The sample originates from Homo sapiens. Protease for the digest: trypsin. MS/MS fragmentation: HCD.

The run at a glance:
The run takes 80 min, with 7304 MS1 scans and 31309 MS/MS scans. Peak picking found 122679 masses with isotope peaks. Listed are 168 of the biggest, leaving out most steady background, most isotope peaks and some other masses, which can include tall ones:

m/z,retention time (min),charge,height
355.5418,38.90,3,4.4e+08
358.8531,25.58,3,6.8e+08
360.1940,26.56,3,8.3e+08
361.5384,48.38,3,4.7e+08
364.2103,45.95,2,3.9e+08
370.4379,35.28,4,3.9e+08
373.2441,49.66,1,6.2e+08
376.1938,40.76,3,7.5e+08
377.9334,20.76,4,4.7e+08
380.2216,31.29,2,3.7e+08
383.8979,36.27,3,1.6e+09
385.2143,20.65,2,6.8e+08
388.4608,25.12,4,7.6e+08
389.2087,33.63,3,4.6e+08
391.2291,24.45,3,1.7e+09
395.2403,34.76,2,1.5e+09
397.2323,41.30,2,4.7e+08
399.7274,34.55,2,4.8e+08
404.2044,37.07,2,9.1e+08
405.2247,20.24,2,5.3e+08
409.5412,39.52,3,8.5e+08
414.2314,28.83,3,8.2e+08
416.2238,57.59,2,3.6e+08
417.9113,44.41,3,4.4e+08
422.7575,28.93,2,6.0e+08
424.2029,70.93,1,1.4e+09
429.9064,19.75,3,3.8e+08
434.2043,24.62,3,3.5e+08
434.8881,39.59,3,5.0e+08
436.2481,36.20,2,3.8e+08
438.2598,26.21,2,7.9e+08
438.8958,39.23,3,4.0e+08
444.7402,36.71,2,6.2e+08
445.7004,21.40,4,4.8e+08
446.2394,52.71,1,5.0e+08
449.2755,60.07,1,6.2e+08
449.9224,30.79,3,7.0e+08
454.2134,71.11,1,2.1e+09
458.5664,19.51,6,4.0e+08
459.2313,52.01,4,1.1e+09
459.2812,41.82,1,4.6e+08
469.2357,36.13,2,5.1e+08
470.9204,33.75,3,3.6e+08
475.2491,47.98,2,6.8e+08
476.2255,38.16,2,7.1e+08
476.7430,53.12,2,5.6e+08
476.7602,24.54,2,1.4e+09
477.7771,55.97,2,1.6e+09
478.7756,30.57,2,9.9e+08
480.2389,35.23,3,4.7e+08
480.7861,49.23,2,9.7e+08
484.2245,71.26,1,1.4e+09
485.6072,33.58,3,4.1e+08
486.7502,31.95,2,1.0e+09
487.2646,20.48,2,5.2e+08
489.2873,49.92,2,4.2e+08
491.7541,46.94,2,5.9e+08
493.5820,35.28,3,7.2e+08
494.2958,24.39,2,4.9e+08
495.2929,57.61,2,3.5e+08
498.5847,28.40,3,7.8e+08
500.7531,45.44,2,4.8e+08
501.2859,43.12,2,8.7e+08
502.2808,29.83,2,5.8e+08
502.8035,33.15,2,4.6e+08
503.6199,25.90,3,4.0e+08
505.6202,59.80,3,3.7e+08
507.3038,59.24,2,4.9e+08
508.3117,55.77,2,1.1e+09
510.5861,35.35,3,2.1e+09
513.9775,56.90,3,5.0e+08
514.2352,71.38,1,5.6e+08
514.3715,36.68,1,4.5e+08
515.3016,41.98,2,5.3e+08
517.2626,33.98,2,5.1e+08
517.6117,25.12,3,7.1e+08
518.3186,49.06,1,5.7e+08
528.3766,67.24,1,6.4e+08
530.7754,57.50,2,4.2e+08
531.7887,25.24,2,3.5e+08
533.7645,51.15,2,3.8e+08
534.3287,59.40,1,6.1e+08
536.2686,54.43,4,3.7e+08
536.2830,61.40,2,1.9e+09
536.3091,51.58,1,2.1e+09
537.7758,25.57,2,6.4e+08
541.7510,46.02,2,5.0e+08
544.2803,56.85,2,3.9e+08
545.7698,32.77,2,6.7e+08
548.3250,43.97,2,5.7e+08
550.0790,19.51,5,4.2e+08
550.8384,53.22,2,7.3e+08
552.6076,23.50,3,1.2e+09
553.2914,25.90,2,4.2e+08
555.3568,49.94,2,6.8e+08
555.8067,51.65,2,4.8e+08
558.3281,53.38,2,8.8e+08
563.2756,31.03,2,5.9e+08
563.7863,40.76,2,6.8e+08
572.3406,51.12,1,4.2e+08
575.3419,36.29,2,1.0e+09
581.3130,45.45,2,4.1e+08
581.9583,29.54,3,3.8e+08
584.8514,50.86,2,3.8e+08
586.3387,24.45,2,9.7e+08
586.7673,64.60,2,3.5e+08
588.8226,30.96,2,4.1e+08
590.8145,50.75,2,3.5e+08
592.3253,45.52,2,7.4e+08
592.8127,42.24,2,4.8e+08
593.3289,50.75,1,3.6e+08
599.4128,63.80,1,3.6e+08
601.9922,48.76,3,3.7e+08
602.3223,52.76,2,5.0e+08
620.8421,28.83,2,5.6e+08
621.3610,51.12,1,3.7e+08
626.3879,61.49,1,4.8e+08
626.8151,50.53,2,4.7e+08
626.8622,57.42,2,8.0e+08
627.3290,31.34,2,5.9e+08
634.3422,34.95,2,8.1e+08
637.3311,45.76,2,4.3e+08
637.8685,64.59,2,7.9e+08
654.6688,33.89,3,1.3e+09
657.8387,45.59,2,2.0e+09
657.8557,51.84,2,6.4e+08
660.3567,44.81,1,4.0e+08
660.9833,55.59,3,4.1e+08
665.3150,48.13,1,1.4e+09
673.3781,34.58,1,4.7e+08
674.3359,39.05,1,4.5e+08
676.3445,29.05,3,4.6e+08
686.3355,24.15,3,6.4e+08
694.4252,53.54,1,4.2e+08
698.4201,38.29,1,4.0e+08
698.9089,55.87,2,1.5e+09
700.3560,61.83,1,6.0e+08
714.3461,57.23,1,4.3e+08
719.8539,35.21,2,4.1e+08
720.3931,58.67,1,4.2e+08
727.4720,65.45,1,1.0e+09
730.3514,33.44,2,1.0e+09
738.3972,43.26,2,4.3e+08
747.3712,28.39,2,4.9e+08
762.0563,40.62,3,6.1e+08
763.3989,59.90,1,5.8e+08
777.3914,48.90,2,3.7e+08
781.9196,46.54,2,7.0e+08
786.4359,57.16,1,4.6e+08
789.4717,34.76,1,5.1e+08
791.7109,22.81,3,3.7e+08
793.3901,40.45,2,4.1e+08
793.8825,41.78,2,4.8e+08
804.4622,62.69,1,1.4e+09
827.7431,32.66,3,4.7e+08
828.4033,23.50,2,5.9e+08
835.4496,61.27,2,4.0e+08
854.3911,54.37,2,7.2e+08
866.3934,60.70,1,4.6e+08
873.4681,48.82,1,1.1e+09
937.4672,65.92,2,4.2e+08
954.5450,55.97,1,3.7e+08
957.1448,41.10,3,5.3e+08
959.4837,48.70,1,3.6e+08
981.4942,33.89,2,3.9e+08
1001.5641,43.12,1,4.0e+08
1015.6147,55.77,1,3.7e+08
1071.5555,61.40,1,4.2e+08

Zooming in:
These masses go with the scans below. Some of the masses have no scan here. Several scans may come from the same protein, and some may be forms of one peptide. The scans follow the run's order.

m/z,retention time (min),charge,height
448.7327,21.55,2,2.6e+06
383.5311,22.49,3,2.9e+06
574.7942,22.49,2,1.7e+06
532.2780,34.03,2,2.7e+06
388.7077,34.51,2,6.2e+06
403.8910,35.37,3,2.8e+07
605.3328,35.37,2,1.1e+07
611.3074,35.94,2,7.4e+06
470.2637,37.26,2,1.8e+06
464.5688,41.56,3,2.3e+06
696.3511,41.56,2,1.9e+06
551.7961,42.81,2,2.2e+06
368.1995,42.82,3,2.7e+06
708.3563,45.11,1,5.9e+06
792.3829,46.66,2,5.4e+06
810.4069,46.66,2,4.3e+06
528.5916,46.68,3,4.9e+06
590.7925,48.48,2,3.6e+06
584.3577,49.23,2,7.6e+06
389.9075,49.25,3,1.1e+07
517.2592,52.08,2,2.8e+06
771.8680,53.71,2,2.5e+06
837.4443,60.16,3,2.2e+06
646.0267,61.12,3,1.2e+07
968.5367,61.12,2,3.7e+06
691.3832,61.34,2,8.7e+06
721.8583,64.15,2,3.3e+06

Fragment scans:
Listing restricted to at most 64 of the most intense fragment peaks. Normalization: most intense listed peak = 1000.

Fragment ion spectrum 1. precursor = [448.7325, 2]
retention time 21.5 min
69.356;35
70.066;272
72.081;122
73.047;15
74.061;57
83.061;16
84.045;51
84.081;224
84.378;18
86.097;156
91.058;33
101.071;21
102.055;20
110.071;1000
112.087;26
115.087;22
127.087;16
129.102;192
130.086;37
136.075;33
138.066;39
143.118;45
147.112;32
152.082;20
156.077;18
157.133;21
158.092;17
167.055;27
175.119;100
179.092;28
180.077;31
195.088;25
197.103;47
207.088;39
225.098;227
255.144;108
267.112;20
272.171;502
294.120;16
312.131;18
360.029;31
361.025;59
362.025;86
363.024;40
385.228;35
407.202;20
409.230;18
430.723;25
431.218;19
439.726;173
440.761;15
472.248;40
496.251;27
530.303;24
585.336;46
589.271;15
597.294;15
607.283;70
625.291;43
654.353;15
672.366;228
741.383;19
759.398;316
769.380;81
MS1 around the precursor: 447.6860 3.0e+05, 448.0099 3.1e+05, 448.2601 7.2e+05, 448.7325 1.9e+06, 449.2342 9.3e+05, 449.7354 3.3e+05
Proposed sequence: HSSLAEPR
Estimated confidence: 99%
Protein: Fatty acid synthase (FASN, P49327)
Peak labels:
y(1) 175.12
y(2) 272.17
y(4) 472.25
y(5) 585.34
y(6) 672.37
y(7) 759.40
b(2) 225.10
b(3) 312.13
b(5) 496.25
b(6) 625.29
y(1)-NH3 158.09
y(2)-NH3 255.14
y(6)-H2O 654.35
y(7)-H2O 741.38
b(2)-H2O 207.09
b(3)-H2O 294.12
b(4)-H2O 407.20
b(6)-H2O 607.28
a(2) 197.10
a(6) 597.29
parent-H2O++ 439.73
immonium P 70.07
immonium E-H2O 84.05
immonium L/I 86.10
immonium E 102.06
immonium H 110.07
immonium R-NH3 112.09

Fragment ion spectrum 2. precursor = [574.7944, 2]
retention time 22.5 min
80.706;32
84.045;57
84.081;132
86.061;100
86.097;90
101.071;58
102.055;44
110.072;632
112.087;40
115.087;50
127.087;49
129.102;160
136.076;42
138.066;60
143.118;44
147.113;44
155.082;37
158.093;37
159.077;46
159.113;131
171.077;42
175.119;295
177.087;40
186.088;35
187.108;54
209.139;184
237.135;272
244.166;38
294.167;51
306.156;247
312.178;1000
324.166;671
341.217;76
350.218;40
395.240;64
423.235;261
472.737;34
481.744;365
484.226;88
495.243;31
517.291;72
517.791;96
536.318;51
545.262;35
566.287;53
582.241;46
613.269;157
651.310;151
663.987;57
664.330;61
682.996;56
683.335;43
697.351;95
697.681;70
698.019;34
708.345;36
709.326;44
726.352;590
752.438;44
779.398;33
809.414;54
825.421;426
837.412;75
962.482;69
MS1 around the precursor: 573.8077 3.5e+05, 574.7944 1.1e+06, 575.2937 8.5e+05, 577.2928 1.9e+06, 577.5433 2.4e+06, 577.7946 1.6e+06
Proposed sequence: SVHVIEGDHR
Estimated confidence: 99%
Protein: Fatty acid synthase (FASN, P49327) (or a close relative)
Peak labels:
y(1) 175.12
y(2) 312.18
y(4) 484.23
y(5) 613.27
y(6) 726.35
y(7) 825.42
y(8) 962.48
y(8)++ 481.74
b(2) 187.11
b(3) 324.17
b(4) 423.24
b(5) 536.32
b(8) 837.41
y(1)-NH3 158.09
y(2)-H2O 294.17
y(6)-H2O 708.35
y(6)-NH3 709.33
y(8)-H2O++ 472.74
b(3)-H2O 306.16
a(2) 159.11
a(4) 395.24
a(8) 809.41
internal VH-CO 209.14
internal VH 237.14
internal HVI 350.22
immonium E-H2O 84.05
immonium L/I 86.10
immonium E 102.06
immonium H 110.07
immonium R-NH3 112.09

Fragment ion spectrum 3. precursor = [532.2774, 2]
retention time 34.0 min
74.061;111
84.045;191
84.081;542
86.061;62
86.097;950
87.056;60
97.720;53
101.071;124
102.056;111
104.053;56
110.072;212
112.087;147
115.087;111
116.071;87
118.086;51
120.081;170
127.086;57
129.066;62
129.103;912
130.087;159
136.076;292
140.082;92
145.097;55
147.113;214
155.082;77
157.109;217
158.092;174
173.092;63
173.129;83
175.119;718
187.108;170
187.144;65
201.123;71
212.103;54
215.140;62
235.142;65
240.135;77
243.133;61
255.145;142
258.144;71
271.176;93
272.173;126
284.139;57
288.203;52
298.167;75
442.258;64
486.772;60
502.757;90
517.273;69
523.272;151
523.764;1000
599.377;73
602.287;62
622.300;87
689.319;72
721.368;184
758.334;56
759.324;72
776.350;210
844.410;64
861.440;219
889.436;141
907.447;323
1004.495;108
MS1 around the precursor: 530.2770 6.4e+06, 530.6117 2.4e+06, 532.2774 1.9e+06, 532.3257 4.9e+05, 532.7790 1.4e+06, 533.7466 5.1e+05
Proposed sequence: RWVC[Carbamidomethyl]SSLR
Estimated confidence: 99%
Protein: Fatty acid synthase (FASN, P49327)
Peak labels:
y(1) 175.12
y(2) 288.20
y(5) 622.30
y(6) 721.37
y(7) 907.45
b(3) 442.26
b(4) 602.29
b(5) 689.32
b(6) 776.35
b(7) 889.44
y(1)-H2O 157.11
y(1)-NH3 158.09
y(2)-NH3 271.18
b(6)-H2O 758.33
b(6)-NH3 759.32
a(7) 861.44
parent-H2O++ 523.27
parent-NH3++ 523.76
internal SL-CO 173.13
internal SL 201.12
immonium L/I 86.10
immonium R-NH3 112.09

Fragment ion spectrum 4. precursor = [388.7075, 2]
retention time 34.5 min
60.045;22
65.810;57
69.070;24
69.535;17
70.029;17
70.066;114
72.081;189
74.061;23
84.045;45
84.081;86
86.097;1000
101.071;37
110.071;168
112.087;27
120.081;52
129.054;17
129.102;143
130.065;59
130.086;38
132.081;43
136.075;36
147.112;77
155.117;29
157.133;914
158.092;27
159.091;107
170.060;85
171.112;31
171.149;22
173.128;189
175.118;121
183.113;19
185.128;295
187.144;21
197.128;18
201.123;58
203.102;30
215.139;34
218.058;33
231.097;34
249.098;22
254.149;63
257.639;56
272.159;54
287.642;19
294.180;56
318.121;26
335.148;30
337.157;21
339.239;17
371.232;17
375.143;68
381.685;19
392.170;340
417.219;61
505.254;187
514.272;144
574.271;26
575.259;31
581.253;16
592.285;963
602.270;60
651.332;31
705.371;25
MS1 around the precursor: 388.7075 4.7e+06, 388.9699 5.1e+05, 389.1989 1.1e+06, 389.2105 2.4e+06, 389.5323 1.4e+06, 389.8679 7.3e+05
Proposed sequence: ALSLGC[Carbamidomethyl]R
Estimated confidence: 99%
Protein: Fatty acid synthase (FASN, P49327)
Peak labels:
y(1) 175.12
y(2) 335.15
y(3) 392.17
y(4) 505.25
y(5) 592.29
y(6) 705.37
b(2) 185.13
b(3) 272.16
y(1)-NH3 158.09
y(2)-NH3 318.12
y(3)-NH3 375.14
y(5)-H2O 574.27
y(5)-NH3 575.26
y(5)-H2O++ 287.64
b(3)-H2O 254.15
a(2) 157.13
internal LG 171.11
internal LS-CO 173.13
internal LS-H2O 183.11
internal LS 201.12
internal GC[Carbamidomethyl] 218.06
immonium S 60.05
immonium L/I 86.10
immonium R-NH3 112.09

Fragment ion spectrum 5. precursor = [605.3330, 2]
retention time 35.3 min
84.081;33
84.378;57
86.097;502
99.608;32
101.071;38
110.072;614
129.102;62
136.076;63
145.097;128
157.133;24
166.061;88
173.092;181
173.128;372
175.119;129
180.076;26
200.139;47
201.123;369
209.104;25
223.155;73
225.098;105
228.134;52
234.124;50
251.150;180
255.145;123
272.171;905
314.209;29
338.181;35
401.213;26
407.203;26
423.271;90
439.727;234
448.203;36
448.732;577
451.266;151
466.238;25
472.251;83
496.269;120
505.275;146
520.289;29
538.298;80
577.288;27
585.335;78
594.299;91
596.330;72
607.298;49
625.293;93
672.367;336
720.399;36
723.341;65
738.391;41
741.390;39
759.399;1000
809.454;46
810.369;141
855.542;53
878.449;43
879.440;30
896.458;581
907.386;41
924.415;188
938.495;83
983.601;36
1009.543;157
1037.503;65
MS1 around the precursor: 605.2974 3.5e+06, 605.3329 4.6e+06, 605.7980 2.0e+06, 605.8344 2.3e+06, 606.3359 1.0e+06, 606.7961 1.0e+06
Relative to scan 1, this peptide measures about 313.20 Da heavier. Recurring here: that scan's y(1), y(2), y(4), y(5), y(6) and y(7). Shifted by that mass: that scan's b(2) to 538.30 (b(5) here), b(5) to 809.45 (b(8) here), b(6) to 938.50 (b(9) here).
Proposed sequence: SIIHSSLAEPR
Estimated confidence: 99%
Protein: Fatty acid synthase (FASN, P49327)
Peak labels:
y(1) 175.12
y(2) 272.17
y(3) 401.21
y(4) 472.25
y(5) 585.34
y(6) 672.37
y(7) 759.40
y(8) 896.46
y(8)++ 448.73
y(9) 1009.54
y(9)++ 505.28
b(2) 201.12
b(3) 314.21
b(4) 451.27
b(5) 538.30
b(8) 809.45
b(9) 938.50
y(2)-NH3 255.15
y(7)-H2O 741.39
y(8)-H2O 878.45
y(8)-NH3 879.44
y(8)-H2O++ 439.73
y(9)-H2O++ 496.27
b(5)-H2O 520.29
b(7)-H2O 720.40
a(2) 173.13
a(4) 423.27
parent-H2O++ 596.33
internal IH-CO 223.16
internal HS 225.10
internal IH 251.15
internal IHS 338.18
immonium L/I 86.10
immonium H 110.07

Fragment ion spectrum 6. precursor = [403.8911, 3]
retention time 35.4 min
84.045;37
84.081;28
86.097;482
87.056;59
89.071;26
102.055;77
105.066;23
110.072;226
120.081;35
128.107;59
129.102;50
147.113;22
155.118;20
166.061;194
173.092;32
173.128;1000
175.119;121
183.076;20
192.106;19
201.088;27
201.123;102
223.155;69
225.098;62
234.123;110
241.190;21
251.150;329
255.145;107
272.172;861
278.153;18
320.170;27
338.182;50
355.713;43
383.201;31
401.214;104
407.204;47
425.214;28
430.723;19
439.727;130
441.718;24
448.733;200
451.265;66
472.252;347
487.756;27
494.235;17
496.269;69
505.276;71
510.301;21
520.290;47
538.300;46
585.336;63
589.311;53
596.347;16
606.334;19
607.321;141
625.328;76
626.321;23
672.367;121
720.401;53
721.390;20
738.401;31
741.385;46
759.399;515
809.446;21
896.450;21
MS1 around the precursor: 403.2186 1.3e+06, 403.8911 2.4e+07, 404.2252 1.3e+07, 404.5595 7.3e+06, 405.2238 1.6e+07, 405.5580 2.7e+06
Same neutral mass as scan 5, in a different charge state and at about the same time. Recurring here: scan 5's y(3), y(4), y(5), y(6), y(7), y(8), y(8)++ and y(9)++.
Proposed sequence: SIIHSSLAEPR
Estimated confidence: 99%
Protein: Fatty acid synthase (FASN, P49327)
Peak labels:
y(1) 175.12
y(2) 272.17
y(3) 401.21
y(4) 472.25
y(5) 585.34
y(6) 672.37
y(7) 759.40
y(8) 896.45
y(8)++ 448.73
y(9)++ 505.28
b(2) 201.12
b(4) 451.27
b(5) 538.30
b(6) 625.33
b(8) 809.45
y(2)-NH3 255.15
y(3)-H2O 383.20
y(3)-H2O++ 192.11
y(7)-H2O 741.39
y(8)-H2O++ 439.73
y(9)-H2O++ 496.27
b(5)-H2O 520.29
b(6)-H2O 607.32
b(7)-H2O 720.40
a(2) 173.13
a(5) 510.30
internal AE-CO 173.09
internal AE-H2O 183.08
internal AE 201.09
internal IH-CO 223.16
internal HS 225.10
internal IH 251.15
internal IHS-H2O 320.17
internal IHS 338.18
internal IHSS 425.21
immonium E-H2O 84.05
immonium L/I 86.10
immonium E 102.06
immonium H 110.07

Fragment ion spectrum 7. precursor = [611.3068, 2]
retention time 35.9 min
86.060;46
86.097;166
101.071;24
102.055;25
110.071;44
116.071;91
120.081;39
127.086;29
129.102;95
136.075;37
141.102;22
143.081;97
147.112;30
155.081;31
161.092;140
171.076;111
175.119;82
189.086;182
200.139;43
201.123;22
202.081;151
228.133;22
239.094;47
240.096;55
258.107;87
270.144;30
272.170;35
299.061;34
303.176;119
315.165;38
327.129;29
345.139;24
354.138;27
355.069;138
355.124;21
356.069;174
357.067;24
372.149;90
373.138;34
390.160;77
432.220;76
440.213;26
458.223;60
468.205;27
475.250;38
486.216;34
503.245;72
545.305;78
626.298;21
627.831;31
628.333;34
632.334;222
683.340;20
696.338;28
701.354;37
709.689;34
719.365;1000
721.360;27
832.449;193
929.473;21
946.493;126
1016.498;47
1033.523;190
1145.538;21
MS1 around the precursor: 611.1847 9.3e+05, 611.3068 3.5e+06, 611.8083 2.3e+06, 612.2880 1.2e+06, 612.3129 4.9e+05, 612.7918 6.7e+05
Proposed sequence: STSNISSLEGAR
Estimated confidence: 99%
Protein: Fatty acid synthase (FASN, P49327)
Peak labels:
y(1) 175.12
y(3) 303.18
y(4) 432.22
y(5) 545.31
y(6) 632.33
y(7) 719.37
y(8) 832.45
y(9) 946.49
y(10) 1033.52
b(2) 189.09
b(4) 390.16
b(5) 503.25
y(7)-H2O 701.35
y(9)-NH3 929.47
y(10)-NH3 1016.50
b(2)-H2O 171.08
b(3)-H2O 258.11
b(4)-H2O 372.15
b(4)-NH3 373.14
b(5)-NH3 486.22
a(2) 161.09
a(5) 475.25
internal NI-CO 200.14
internal IS 201.12
internal SN 202.08
internal NI 228.13
internal SNI 315.17
immonium L/I 86.10
immonium E 102.06

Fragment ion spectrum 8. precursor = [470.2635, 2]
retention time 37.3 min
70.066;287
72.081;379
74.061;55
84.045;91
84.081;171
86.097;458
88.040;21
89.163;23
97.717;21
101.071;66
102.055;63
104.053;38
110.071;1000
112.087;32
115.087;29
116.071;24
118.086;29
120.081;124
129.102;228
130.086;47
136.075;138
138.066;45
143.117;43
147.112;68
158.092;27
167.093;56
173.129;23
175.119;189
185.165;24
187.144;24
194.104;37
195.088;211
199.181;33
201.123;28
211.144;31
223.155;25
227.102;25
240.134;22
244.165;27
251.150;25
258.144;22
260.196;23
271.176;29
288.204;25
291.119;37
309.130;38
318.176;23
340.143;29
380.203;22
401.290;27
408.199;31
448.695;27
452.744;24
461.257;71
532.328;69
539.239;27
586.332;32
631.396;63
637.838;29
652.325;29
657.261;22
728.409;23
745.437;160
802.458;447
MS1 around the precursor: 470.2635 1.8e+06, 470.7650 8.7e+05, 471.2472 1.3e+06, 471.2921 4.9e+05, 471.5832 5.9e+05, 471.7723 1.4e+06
Proposed sequence: HGNVMLLR
Estimated confidence: 99%
Protein: Fatty acid synthase (FASN, P49327)
Peak labels:
y(1) 175.12
y(2) 288.20
y(3) 401.29
y(4) 532.33
y(5) 631.40
y(6) 745.44
y(7) 802.46
b(2) 195.09
b(3) 309.13
b(4) 408.20
b(5) 539.24
b(6) 652.33
y(1)-NH3 158.09
y(2)-NH3 271.18
y(6)-NH3 728.41
b(3)-H2O 291.12
a(2) 167.09
a(4) 380.20
parent-H2O++ 461.26
immonium V 72.08
immonium L/I 86.10
immonium M 104.05
immonium H 110.07
immonium R-NH3 112.09

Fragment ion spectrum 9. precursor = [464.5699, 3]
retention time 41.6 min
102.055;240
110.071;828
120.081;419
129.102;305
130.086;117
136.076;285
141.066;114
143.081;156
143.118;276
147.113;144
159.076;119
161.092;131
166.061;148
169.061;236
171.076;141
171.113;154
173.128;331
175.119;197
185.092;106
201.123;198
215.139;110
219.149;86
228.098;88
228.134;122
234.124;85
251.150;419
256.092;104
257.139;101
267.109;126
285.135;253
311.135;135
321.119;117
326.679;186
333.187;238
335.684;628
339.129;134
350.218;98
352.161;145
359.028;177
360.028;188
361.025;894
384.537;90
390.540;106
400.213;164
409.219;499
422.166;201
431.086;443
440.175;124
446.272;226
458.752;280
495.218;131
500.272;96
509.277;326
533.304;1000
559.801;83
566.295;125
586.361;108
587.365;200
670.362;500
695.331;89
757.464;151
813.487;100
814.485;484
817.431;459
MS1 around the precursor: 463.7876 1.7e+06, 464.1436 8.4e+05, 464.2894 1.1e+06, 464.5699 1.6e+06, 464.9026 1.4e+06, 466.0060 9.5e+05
Proposed sequence: EGSTTVFHSLASR
Estimated confidence: 99%
Protein: Fatty acid synthase (FASN, P49327)
Peak labels:
y(1) 175.12
y(3) 333.19
y(4) 446.27
y(5) 533.30
y(6) 670.36
y(6)++ 335.68
y(7) 817.43
y(7)++ 409.22
y(8)++ 458.75
y(9)++ 509.28
y(10)++ 559.80
y(6)-H2O++ 326.68
y(7)-H2O++ 400.21
y(9)-H2O++ 500.27
b(2)-H2O 169.06
b(3)-H2O 256.09
a(1) 102.06
a(2) 159.08
internal TV-CO 173.13
internal TV 201.12
internal FH-CO 257.14
internal FH 285.14
immonium H 110.07
immonium F 120.08

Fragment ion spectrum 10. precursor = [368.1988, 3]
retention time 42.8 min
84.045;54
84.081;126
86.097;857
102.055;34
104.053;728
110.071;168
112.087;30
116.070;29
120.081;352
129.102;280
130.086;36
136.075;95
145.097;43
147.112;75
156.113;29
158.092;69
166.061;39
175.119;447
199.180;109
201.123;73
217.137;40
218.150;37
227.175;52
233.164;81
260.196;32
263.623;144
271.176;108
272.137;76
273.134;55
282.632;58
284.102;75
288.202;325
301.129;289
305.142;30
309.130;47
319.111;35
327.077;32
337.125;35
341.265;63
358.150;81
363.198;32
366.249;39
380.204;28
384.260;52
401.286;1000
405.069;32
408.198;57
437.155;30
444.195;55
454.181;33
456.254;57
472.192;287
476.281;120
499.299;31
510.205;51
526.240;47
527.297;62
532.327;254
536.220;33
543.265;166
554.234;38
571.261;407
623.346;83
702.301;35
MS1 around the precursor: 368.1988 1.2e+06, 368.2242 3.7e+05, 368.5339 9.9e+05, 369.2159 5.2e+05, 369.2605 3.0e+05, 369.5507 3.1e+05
Compared with scan 8, this peptide measures about 163.06 Da heavier. Recurring here: scan 8's y(1), y(2), y(3) and y(4). Shifted by that mass: that scan's b(2) to 358.15 (b(3) here), b(3) to 472.19 (b(4) here), b(4) to 571.26 (b(5) here), b(5) to 702.30 (b(6) here).
Proposed sequence: YHGNVMLLR
Estimated confidence: 99%
Protein: Fatty acid synthase (FASN, P49327)
Peak labels:
y(1) 175.12
y(2) 288.20
y(3) 401.29
y(4) 532.33
b(2) 301.13
b(3) 358.15
b(4) 472.19
b(5) 571.26
b(6) 702.30
b(7)++ 408.20
y(1)-NH3 158.09
y(2)-NH3 271.18
y(3)-NH3 384.26
b(4)-H2O 454.18
b(5)-NH3 554.23
a(2) 273.13
a(4) 444.20
a(5) 543.27
internal LL-CO 199.18
internal LL 227.18
internal HGN 309.13
immonium L/I 86.10
immonium M 104.05
immonium H 110.07
immonium R-NH3 112.09
immonium Y 136.08

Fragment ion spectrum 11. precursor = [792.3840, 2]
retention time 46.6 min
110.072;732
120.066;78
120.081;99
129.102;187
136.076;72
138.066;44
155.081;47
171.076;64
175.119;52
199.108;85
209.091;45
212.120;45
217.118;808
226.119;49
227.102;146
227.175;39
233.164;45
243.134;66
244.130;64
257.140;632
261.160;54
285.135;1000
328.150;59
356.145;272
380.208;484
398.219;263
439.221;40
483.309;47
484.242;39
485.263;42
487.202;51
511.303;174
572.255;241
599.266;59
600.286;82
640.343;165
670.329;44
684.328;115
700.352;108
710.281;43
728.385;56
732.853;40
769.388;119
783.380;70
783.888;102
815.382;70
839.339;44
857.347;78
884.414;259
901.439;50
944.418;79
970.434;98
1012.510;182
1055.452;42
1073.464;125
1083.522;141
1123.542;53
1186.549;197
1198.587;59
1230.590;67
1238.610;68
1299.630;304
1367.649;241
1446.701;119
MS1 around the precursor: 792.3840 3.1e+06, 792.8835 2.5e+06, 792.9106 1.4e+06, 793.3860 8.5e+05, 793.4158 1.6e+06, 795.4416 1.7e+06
Proposed sequence: HFLLEEDKPEEPT
Estimated confidence: 99%
Protein: Fatty acid synthase (FASN, P49327)
Peak labels:
y(1) 120.07
y(2) 217.12
y(5) 572.26
y(6) 700.35
y(7) 815.38
y(8) 944.42
y(9) 1073.46
y(10) 1186.55
y(11) 1299.63
y(12) 1446.70
b(2) 285.14
b(3) 398.22
b(4) 511.30
b(5) 640.34
b(6) 769.39
b(7) 884.41
b(8) 1012.51
b(10) 1238.61
b(11) 1367.65
b(11)++ 684.33
b(12)++ 732.85
y(2)-H2O 199.11
y(3)-H2O 328.15
y(9)-H2O 1055.45
b(3)-H2O 380.21
a(2) 257.14
a(4) 483.31
parent-H2O++ 783.38
internal PE-H2O 209.09
internal PE 227.10
internal LL 227.18
internal FL-CO 233.16
internal LE 243.13
internal DK 244.13
internal FL 261.16
internal PEE 356.15
internal KPEE 484.24
internal LLEE 485.26
internal LEED 487.20
immonium H 110.07
immonium F 120.08
parent-H2O++ isotope 783.89

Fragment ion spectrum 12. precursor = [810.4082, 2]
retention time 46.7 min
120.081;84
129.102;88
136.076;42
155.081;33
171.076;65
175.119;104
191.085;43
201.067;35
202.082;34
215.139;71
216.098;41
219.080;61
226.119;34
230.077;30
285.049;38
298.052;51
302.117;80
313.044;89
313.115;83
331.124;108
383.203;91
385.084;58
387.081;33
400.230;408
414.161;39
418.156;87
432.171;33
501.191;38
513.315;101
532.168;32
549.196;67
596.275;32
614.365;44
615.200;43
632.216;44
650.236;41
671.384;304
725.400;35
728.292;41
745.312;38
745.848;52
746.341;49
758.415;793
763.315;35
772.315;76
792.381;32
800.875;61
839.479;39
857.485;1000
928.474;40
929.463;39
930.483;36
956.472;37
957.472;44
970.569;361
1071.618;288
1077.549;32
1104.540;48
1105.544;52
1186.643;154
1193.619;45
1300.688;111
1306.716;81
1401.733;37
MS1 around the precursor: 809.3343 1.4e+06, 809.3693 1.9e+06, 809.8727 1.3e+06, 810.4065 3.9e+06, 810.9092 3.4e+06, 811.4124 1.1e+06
Proposed sequence: MSTNDTIVSGTLPQR
Estimated confidence: 99%
Protein: Fatty acid synthase (FASN, P49327)
Peak labels:
y(1) 175.12
y(3) 400.23
y(4) 513.32
y(5) 614.37
y(6) 671.38
y(7) 758.42
y(8) 857.49
y(9) 970.57
y(10) 1071.62
y(11) 1186.64
y(12) 1300.69
y(13) 1401.73
b(2) 219.08
b(5) 549.20
y(3)-NH3 383.20
y(8)-H2O 839.48
b(2)-H2O 201.07
b(3)-H2O 302.12
b(5)-NH3 532.17
b(7)-H2O 745.31
a(2) 191.09
internal ND-CO 202.08
internal TI 215.14
internal TN 216.10
internal PQ 226.12
internal ND 230.08
internal TND-H2O 313.12
internal TND 331.12
internal STND 418.16
internal TNDT 432.17

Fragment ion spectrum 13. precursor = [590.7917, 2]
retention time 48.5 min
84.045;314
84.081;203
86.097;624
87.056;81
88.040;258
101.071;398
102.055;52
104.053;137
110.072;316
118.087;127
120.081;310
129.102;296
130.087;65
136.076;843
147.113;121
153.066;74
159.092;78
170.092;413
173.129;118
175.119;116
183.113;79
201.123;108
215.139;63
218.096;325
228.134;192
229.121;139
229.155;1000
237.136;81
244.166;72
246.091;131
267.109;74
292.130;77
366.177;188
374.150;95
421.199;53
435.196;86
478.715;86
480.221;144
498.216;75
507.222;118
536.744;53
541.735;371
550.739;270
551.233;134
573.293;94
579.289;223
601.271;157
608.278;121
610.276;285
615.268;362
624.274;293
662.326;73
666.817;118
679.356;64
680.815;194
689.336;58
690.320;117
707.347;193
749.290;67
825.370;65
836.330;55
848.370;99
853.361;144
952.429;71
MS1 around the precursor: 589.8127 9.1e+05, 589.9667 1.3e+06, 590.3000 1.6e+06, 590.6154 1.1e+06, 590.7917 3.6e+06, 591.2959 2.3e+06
Proposed sequence: NMQNVEHVPL
Estimated confidence: 40%
Not ruled out: another sequence or form (prob. 60%)
Protein: Proteasome subunit beta type-1 (PSMB1, P20618), if the peptide is right
Peak labels:
y(2) 229.16
b(2) 246.09
b(3) 374.15
b(7) 853.36
b(8) 952.43
b(7)-NH3 836.33
a(1) 87.06
a(2) 218.10
a(7) 825.37
internal VEH 366.18
internal NVEH 480.22
immonium E-H2O 84.05
immonium L/I 86.10
immonium Q 101.07
immonium E 102.06
immonium M 104.05
immonium H 110.07

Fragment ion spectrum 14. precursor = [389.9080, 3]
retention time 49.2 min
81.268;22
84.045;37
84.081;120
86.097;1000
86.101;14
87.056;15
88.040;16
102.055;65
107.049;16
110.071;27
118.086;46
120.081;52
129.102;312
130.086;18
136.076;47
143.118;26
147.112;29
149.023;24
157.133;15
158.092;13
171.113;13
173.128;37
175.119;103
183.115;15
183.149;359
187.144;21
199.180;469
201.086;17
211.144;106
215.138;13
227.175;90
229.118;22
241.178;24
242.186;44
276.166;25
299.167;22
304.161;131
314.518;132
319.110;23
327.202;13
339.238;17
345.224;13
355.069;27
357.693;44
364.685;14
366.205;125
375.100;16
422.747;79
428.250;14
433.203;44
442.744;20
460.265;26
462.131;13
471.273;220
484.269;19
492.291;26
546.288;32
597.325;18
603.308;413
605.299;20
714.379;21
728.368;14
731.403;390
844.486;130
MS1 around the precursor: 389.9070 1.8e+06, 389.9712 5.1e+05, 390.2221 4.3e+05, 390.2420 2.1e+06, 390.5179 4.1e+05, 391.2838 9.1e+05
Proposed sequence: LLPLKGLEER
Estimated confidence: 99%
Protein: Fatty acid synthase (FASN, P49327)
Peak labels:
y(1) 175.12
y(2) 304.16
y(3) 433.20
y(4) 546.29
y(5) 603.31
y(6) 731.40
y(6)++ 366.21
y(7) 844.49
y(7)++ 422.75
y(8)++ 471.27
y(8)+++ 314.52
b(2) 227.18
y(1)-NH3 158.09
y(6)-NH3 714.38
y(6)-NH3++ 357.69
a(2) 199.18
internal GL-CO 143.12
internal GL 171.11
internal LP-CO 183.15
internal LP 211.14
internal LK 242.19
internal PLK 339.24
internal KGLE 428.25
immonium E-H2O 84.05
immonium K-NH3 84.08
immonium L/I 86.10
immonium E 102.06

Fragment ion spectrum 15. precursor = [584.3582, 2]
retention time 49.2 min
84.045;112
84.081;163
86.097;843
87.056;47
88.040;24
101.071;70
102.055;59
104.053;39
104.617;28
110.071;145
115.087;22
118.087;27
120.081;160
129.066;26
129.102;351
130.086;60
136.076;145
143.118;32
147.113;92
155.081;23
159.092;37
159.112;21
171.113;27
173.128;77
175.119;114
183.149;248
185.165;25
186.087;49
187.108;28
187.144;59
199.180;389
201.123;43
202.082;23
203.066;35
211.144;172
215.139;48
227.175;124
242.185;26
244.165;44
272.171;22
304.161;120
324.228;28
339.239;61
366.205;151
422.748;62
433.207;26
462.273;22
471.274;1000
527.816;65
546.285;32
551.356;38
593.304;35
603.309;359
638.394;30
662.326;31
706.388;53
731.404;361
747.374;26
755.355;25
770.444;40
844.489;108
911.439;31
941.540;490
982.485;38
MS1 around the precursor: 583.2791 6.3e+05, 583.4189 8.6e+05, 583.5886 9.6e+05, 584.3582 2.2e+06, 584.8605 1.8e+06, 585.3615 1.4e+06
Same neutral mass as scan 14, at another charge and at about the same time. Recurring here: that scan's y(3), y(4), y(5), y(6), y(6)++, y(7), y(7)++ and y(8)++.
Proposed sequence: LLPLKGLEER
Estimated confidence: 99%
Protein: Fatty acid synthase (FASN, P49327)
Peak labels:
y(1) 175.12
y(2) 304.16
y(3) 433.21
y(4) 546.29
y(5) 603.31
y(6) 731.40
y(6)++ 366.21
y(7) 844.49
y(7)++ 422.75
y(8) 941.54
y(8)++ 471.27
y(9)++ 527.82
b(2) 227.18
b(3) 324.23
y(8)-H2O++ 462.27
a(2) 199.18
internal GL-CO 143.12
internal GL 171.11
internal LP-CO 183.15
internal LP 211.14
internal LK 242.19
internal PLK 339.24
immonium E-H2O 84.05
immonium K-NH3 84.08
immonium L/I 86.10
immonium E 102.06

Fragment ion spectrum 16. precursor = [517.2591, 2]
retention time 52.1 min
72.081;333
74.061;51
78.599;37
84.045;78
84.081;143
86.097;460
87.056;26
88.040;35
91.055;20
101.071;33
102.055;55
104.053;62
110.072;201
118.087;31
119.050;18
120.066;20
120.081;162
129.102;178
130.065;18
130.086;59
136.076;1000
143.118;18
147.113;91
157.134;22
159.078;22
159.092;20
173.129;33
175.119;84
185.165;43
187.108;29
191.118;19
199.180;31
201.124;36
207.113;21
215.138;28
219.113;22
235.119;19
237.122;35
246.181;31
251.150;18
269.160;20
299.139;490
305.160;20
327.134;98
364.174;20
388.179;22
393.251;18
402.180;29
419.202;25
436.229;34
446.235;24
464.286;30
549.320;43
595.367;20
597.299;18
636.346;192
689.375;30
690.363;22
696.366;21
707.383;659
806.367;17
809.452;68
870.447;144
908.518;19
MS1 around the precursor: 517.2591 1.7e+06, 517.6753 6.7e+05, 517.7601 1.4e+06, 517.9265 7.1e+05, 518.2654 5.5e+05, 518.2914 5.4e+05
Proposed sequence: YYASLNFR
Estimated confidence: 99%
Protein: Fatty acid synthase (FASN, P49327)
Peak labels:
y(1) 175.12
y(3) 436.23
y(5) 636.35
y(6) 707.38
y(7) 870.45
b(2) 327.13
y(2)-NH3 305.16
y(3)-NH3 419.20
y(6)-H2O 689.38
y(6)-NH3 690.36
a(2) 299.14
internal AS 159.08
internal SL-CO 173.13
internal SL 201.12
immonium L/I 86.10
immonium N 87.06
immonium F 120.08
immonium Y 136.08

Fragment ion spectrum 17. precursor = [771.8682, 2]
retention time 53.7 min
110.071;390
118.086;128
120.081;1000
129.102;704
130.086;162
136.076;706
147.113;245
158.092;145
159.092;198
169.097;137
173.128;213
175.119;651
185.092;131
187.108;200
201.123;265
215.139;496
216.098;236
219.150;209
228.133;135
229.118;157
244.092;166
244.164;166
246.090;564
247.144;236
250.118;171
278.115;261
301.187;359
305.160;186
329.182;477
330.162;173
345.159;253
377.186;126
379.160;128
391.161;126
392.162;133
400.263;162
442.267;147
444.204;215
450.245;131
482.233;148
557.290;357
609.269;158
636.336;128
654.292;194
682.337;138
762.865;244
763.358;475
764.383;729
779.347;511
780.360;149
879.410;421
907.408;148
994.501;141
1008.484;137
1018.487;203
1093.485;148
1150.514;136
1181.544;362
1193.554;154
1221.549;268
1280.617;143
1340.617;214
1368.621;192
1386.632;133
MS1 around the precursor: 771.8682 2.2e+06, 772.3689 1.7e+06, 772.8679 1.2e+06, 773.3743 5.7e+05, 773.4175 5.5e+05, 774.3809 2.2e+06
Proposed sequence: MNVYRDGAWGAFR
Estimated confidence: 99%
Protein: Fatty acid synthase (FASN, P49327)
Peak labels:
y(1) 175.12
y(4) 450.25
y(7) 764.38
y(8) 879.41
b(2) 246.09
b(3) 345.16
b(6) 779.35
b(8) 907.41
b(9) 1093.49
b(10) 1150.51
b(11) 1221.55
b(12) 1368.62
y(1)-NH3 158.09
y(2)-NH3 305.16
y(9)-NH3 1018.49
y(10)-NH3 1181.54
y(11)-NH3 1280.62
a(11) 1193.55
a(12) 1340.62
parent-H2O++ 762.87
parent-NH3++ 763.36
internal DGA 244.09
immonium F 120.08
immonium Y 136.08
immonium W 159.09

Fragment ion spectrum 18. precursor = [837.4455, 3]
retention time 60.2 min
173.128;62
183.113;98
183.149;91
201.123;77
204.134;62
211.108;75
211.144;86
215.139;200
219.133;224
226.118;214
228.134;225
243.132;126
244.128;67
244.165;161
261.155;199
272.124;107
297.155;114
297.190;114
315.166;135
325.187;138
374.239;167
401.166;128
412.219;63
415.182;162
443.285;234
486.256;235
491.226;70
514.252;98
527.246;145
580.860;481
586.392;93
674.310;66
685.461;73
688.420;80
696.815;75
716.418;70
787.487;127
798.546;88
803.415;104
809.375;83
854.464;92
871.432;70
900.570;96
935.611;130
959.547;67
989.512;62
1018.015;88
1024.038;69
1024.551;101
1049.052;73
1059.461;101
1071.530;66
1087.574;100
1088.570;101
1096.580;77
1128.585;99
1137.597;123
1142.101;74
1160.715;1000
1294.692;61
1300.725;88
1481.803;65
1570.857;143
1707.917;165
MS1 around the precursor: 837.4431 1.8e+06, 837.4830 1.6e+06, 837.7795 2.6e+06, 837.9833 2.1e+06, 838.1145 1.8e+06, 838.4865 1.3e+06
Proposed sequence: LNSVQSSERPLFLVHPIEGSTTV
Estimated confidence: 90%
Protein: Fatty acid synthase (FASN, P49327)
Peak labels:
y(2) 219.13
y(8) 803.42
y(19)++ 1049.05
y(21)++ 1142.10
b(2) 228.13
b(3) 315.17
b(14) 1570.86
b(15) 1707.92
b(15)++ 854.46
y(2)-H2O 201.12
b(2)-NH3 211.11
b(3)-H2O 297.16
b(20)-NH3++ 1087.57
b(21)-H2O++ 1137.60

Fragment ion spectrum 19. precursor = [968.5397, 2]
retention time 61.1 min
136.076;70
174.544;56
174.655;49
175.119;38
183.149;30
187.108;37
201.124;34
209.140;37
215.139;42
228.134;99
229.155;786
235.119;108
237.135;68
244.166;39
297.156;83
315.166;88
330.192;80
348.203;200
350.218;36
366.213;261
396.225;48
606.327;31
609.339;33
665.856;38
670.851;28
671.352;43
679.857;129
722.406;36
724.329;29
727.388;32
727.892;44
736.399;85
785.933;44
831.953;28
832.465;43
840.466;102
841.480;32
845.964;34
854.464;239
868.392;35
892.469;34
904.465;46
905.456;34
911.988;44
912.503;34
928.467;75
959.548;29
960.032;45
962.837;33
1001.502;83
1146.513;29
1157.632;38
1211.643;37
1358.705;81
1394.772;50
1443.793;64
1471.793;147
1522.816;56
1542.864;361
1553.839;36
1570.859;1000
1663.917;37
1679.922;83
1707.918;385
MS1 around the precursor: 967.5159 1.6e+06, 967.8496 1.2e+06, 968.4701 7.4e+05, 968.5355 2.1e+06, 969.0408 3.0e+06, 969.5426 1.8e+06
Against scan 18, the neutral mass is about 574.25 Da lighter. The peaks in common include that scan's b(2), b(3), b(14), b(15) and b(15)++.
Proposed sequence: LNSVQSSERPLFLVHPI
Estimated confidence: 99%
Protein: Fatty acid synthase (FASN, P49327)
Peak labels:
y(2) 229.16
y(3) 366.21
y(12) 1394.77
y(16)++ 911.99
b(2) 228.13
b(3) 315.17
b(9) 1001.50
b(11) 1211.64
b(11)++ 606.33
b(12) 1358.71
b(12)++ 679.86
b(13) 1471.79
b(13)++ 736.40
b(14) 1570.86
b(14)++ 785.93
b(15) 1707.92
b(15)++ 854.46
y(3)-H2O 348.20
b(3)-H2O 297.16
b(4)-H2O 396.23
b(12)-H2O++ 670.85
b(13)-H2O++ 727.39
b(13)-NH3++ 727.89
b(14)-NH3 1553.84
a(13) 1443.79
a(14) 1542.86
a(15) 1679.92
parent-NH3++ 960.03
internal SV 187.11
internal VH-CO 209.14
internal HP 235.12
internal VH 237.14
internal LVH 350.22
b(12)-H2O++ isotope 671.35

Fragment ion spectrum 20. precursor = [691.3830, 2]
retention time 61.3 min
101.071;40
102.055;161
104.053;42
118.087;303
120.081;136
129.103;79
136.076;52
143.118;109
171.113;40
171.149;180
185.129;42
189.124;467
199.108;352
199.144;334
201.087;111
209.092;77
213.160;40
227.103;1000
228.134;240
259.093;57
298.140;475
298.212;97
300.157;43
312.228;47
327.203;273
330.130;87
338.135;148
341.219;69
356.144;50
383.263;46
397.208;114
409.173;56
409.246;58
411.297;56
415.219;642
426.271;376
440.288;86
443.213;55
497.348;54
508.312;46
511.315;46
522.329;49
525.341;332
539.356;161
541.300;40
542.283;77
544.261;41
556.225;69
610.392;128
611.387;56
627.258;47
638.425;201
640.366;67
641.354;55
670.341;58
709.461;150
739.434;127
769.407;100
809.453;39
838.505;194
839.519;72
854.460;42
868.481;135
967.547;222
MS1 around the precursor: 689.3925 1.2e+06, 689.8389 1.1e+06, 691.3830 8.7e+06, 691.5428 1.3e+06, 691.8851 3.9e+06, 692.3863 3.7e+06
Proposed sequence: VVVQVLAEEPEAV
Estimated confidence: 99%
Protein: Fatty acid synthase (FASN, P49327)
Peak labels:
y(1) 118.09
y(2) 189.12
y(4) 415.22
y(5) 544.26
b(2) 199.14
b(3) 298.21
b(4) 426.27
b(5) 525.34
b(6) 638.43
b(7) 709.46
b(8) 838.51
b(9) 967.55
y(2)-H2O 171.11
y(3)-H2O 300.16
y(4)-H2O 397.21
b(4)-NH3 409.25
b(5)-NH3 508.31
a(2) 171.15
a(5) 497.35
internal LA 185.13
internal EP-CO 199.11
internal AE 201.09
internal EP-H2O 209.09
internal VL 213.16
internal EP 227.10
internal VQ 228.13
internal EE 259.09
internal PEA 298.14
internal VVQ 327.20
internal AEE 330.13
internal EEP-H2O 338.14
internal QVL 341.22
internal EEP 356.14
internal VQVL 440.29
internal LAEE 443.21
immonium Q 101.07
immonium E 102.06

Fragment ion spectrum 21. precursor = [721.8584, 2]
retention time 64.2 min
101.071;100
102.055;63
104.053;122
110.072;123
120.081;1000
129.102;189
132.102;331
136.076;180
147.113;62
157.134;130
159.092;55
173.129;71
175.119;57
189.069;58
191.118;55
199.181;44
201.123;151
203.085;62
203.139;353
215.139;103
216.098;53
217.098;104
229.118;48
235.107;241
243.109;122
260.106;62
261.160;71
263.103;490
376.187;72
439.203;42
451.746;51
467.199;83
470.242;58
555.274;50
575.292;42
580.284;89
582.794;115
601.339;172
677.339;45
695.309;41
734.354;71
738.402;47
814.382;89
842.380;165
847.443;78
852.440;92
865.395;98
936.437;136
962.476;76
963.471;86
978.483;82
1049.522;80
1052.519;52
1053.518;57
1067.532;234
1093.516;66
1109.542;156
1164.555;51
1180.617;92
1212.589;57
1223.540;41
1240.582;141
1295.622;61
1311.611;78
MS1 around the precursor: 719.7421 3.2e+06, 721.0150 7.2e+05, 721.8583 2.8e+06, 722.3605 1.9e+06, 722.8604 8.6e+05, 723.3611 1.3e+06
Proposed sequence: FDLSQNHPLGMAI
Estimated confidence: 99%
Protein: Fatty acid synthase (FASN, P49327)
Peak labels:
y(1) 132.10
y(2) 203.14
y(6) 601.34
y(7) 738.40
y(8) 852.44
y(10) 1067.53
y(11) 1180.62
b(2) 263.10
b(3) 376.19
b(7) 842.38
b(9) 1052.52
b(10) 1109.54
b(10)++ 555.27
b(11) 1240.58
b(12) 1311.61
y(9)-NH3 963.47
y(10)-H2O 1049.52
a(2) 235.11
a(7) 814.38
a(11) 1212.59
internal LS-CO 173.13
internal GM 189.07
internal LS 201.12
internal MA 203.09
internal SQ 216.10
internal DL 229.12
internal QN 243.11
internal GMA 260.11
internal SQNH 467.20
internal PLGMA 470.24
immonium Q 101.07
immonium M 104.05
immonium H 110.07
immonium F 120.08
b(9) isotope 1053.52

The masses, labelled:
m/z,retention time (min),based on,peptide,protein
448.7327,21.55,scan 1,HSSLAEPR,FASN
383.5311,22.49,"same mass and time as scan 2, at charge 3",SVHVIEGDHR,FASN (or a close relative)
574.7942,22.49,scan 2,SVHVIEGDHR,FASN (or a close relative)
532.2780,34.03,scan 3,RWVC[Carbamidomethyl]SSLR,FASN
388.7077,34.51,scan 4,ALSLGC[Carbamidomethyl]R,FASN
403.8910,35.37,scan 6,SIIHSSLAEPR,FASN
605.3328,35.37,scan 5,SIIHSSLAEPR,FASN
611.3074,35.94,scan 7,STSNISSLEGAR,FASN
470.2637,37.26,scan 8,HGNVMLLR,FASN
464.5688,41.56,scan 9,EGSTTVFHSLASR,FASN
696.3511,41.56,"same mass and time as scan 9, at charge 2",EGSTTVFHSLASR,FASN
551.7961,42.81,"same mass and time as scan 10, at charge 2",YHGNVMLLR,FASN
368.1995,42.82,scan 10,YHGNVMLLR,FASN
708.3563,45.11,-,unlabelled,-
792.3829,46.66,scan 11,HFLLEEDKPEEPT,FASN
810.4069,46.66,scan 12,MSTNDTIVSGTLPQR,FASN
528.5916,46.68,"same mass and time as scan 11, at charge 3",HFLLEEDKPEEPT,FASN
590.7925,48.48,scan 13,NMQNVEHVPL (only a guess),"PSMB1, if the peptide is right"
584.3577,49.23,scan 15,LLPLKGLEER,FASN
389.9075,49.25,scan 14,LLPLKGLEER,FASN
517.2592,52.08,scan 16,YYASLNFR,FASN
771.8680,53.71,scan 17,MNVYRDGAWGAFR,FASN
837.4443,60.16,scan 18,LNSVQSSERPLFLVHPIEGSTTV,FASN
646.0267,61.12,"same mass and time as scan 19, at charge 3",LNSVQSSERPLFLVHPI,FASN
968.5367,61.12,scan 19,LNSVQSSERPLFLVHPI,FASN
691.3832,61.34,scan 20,VVVQVLAEEPEAV,FASN
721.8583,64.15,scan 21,FDLSQNHPLGMAI,FASN

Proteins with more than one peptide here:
- Scans 1, 2, 3, 4, 5, 6, 7, 8, 9, 10, 11, 12, 14, 15, 16, 17, 18, 19, 20 and 21: 18 peptides of Fatty acid synthase (FASN, P49327). These scans cover residues 1503-1528, 1545-1552, 1567-1574, 1688-1694, 1772-1784, 1852-1864, 1942-1953, 2073-2087, 2234-2263, 2387-2396, 2439-2447, 2473-2482 and 2495-2505 of its 2511 residues. 1 of the peptides could also come from a close relative.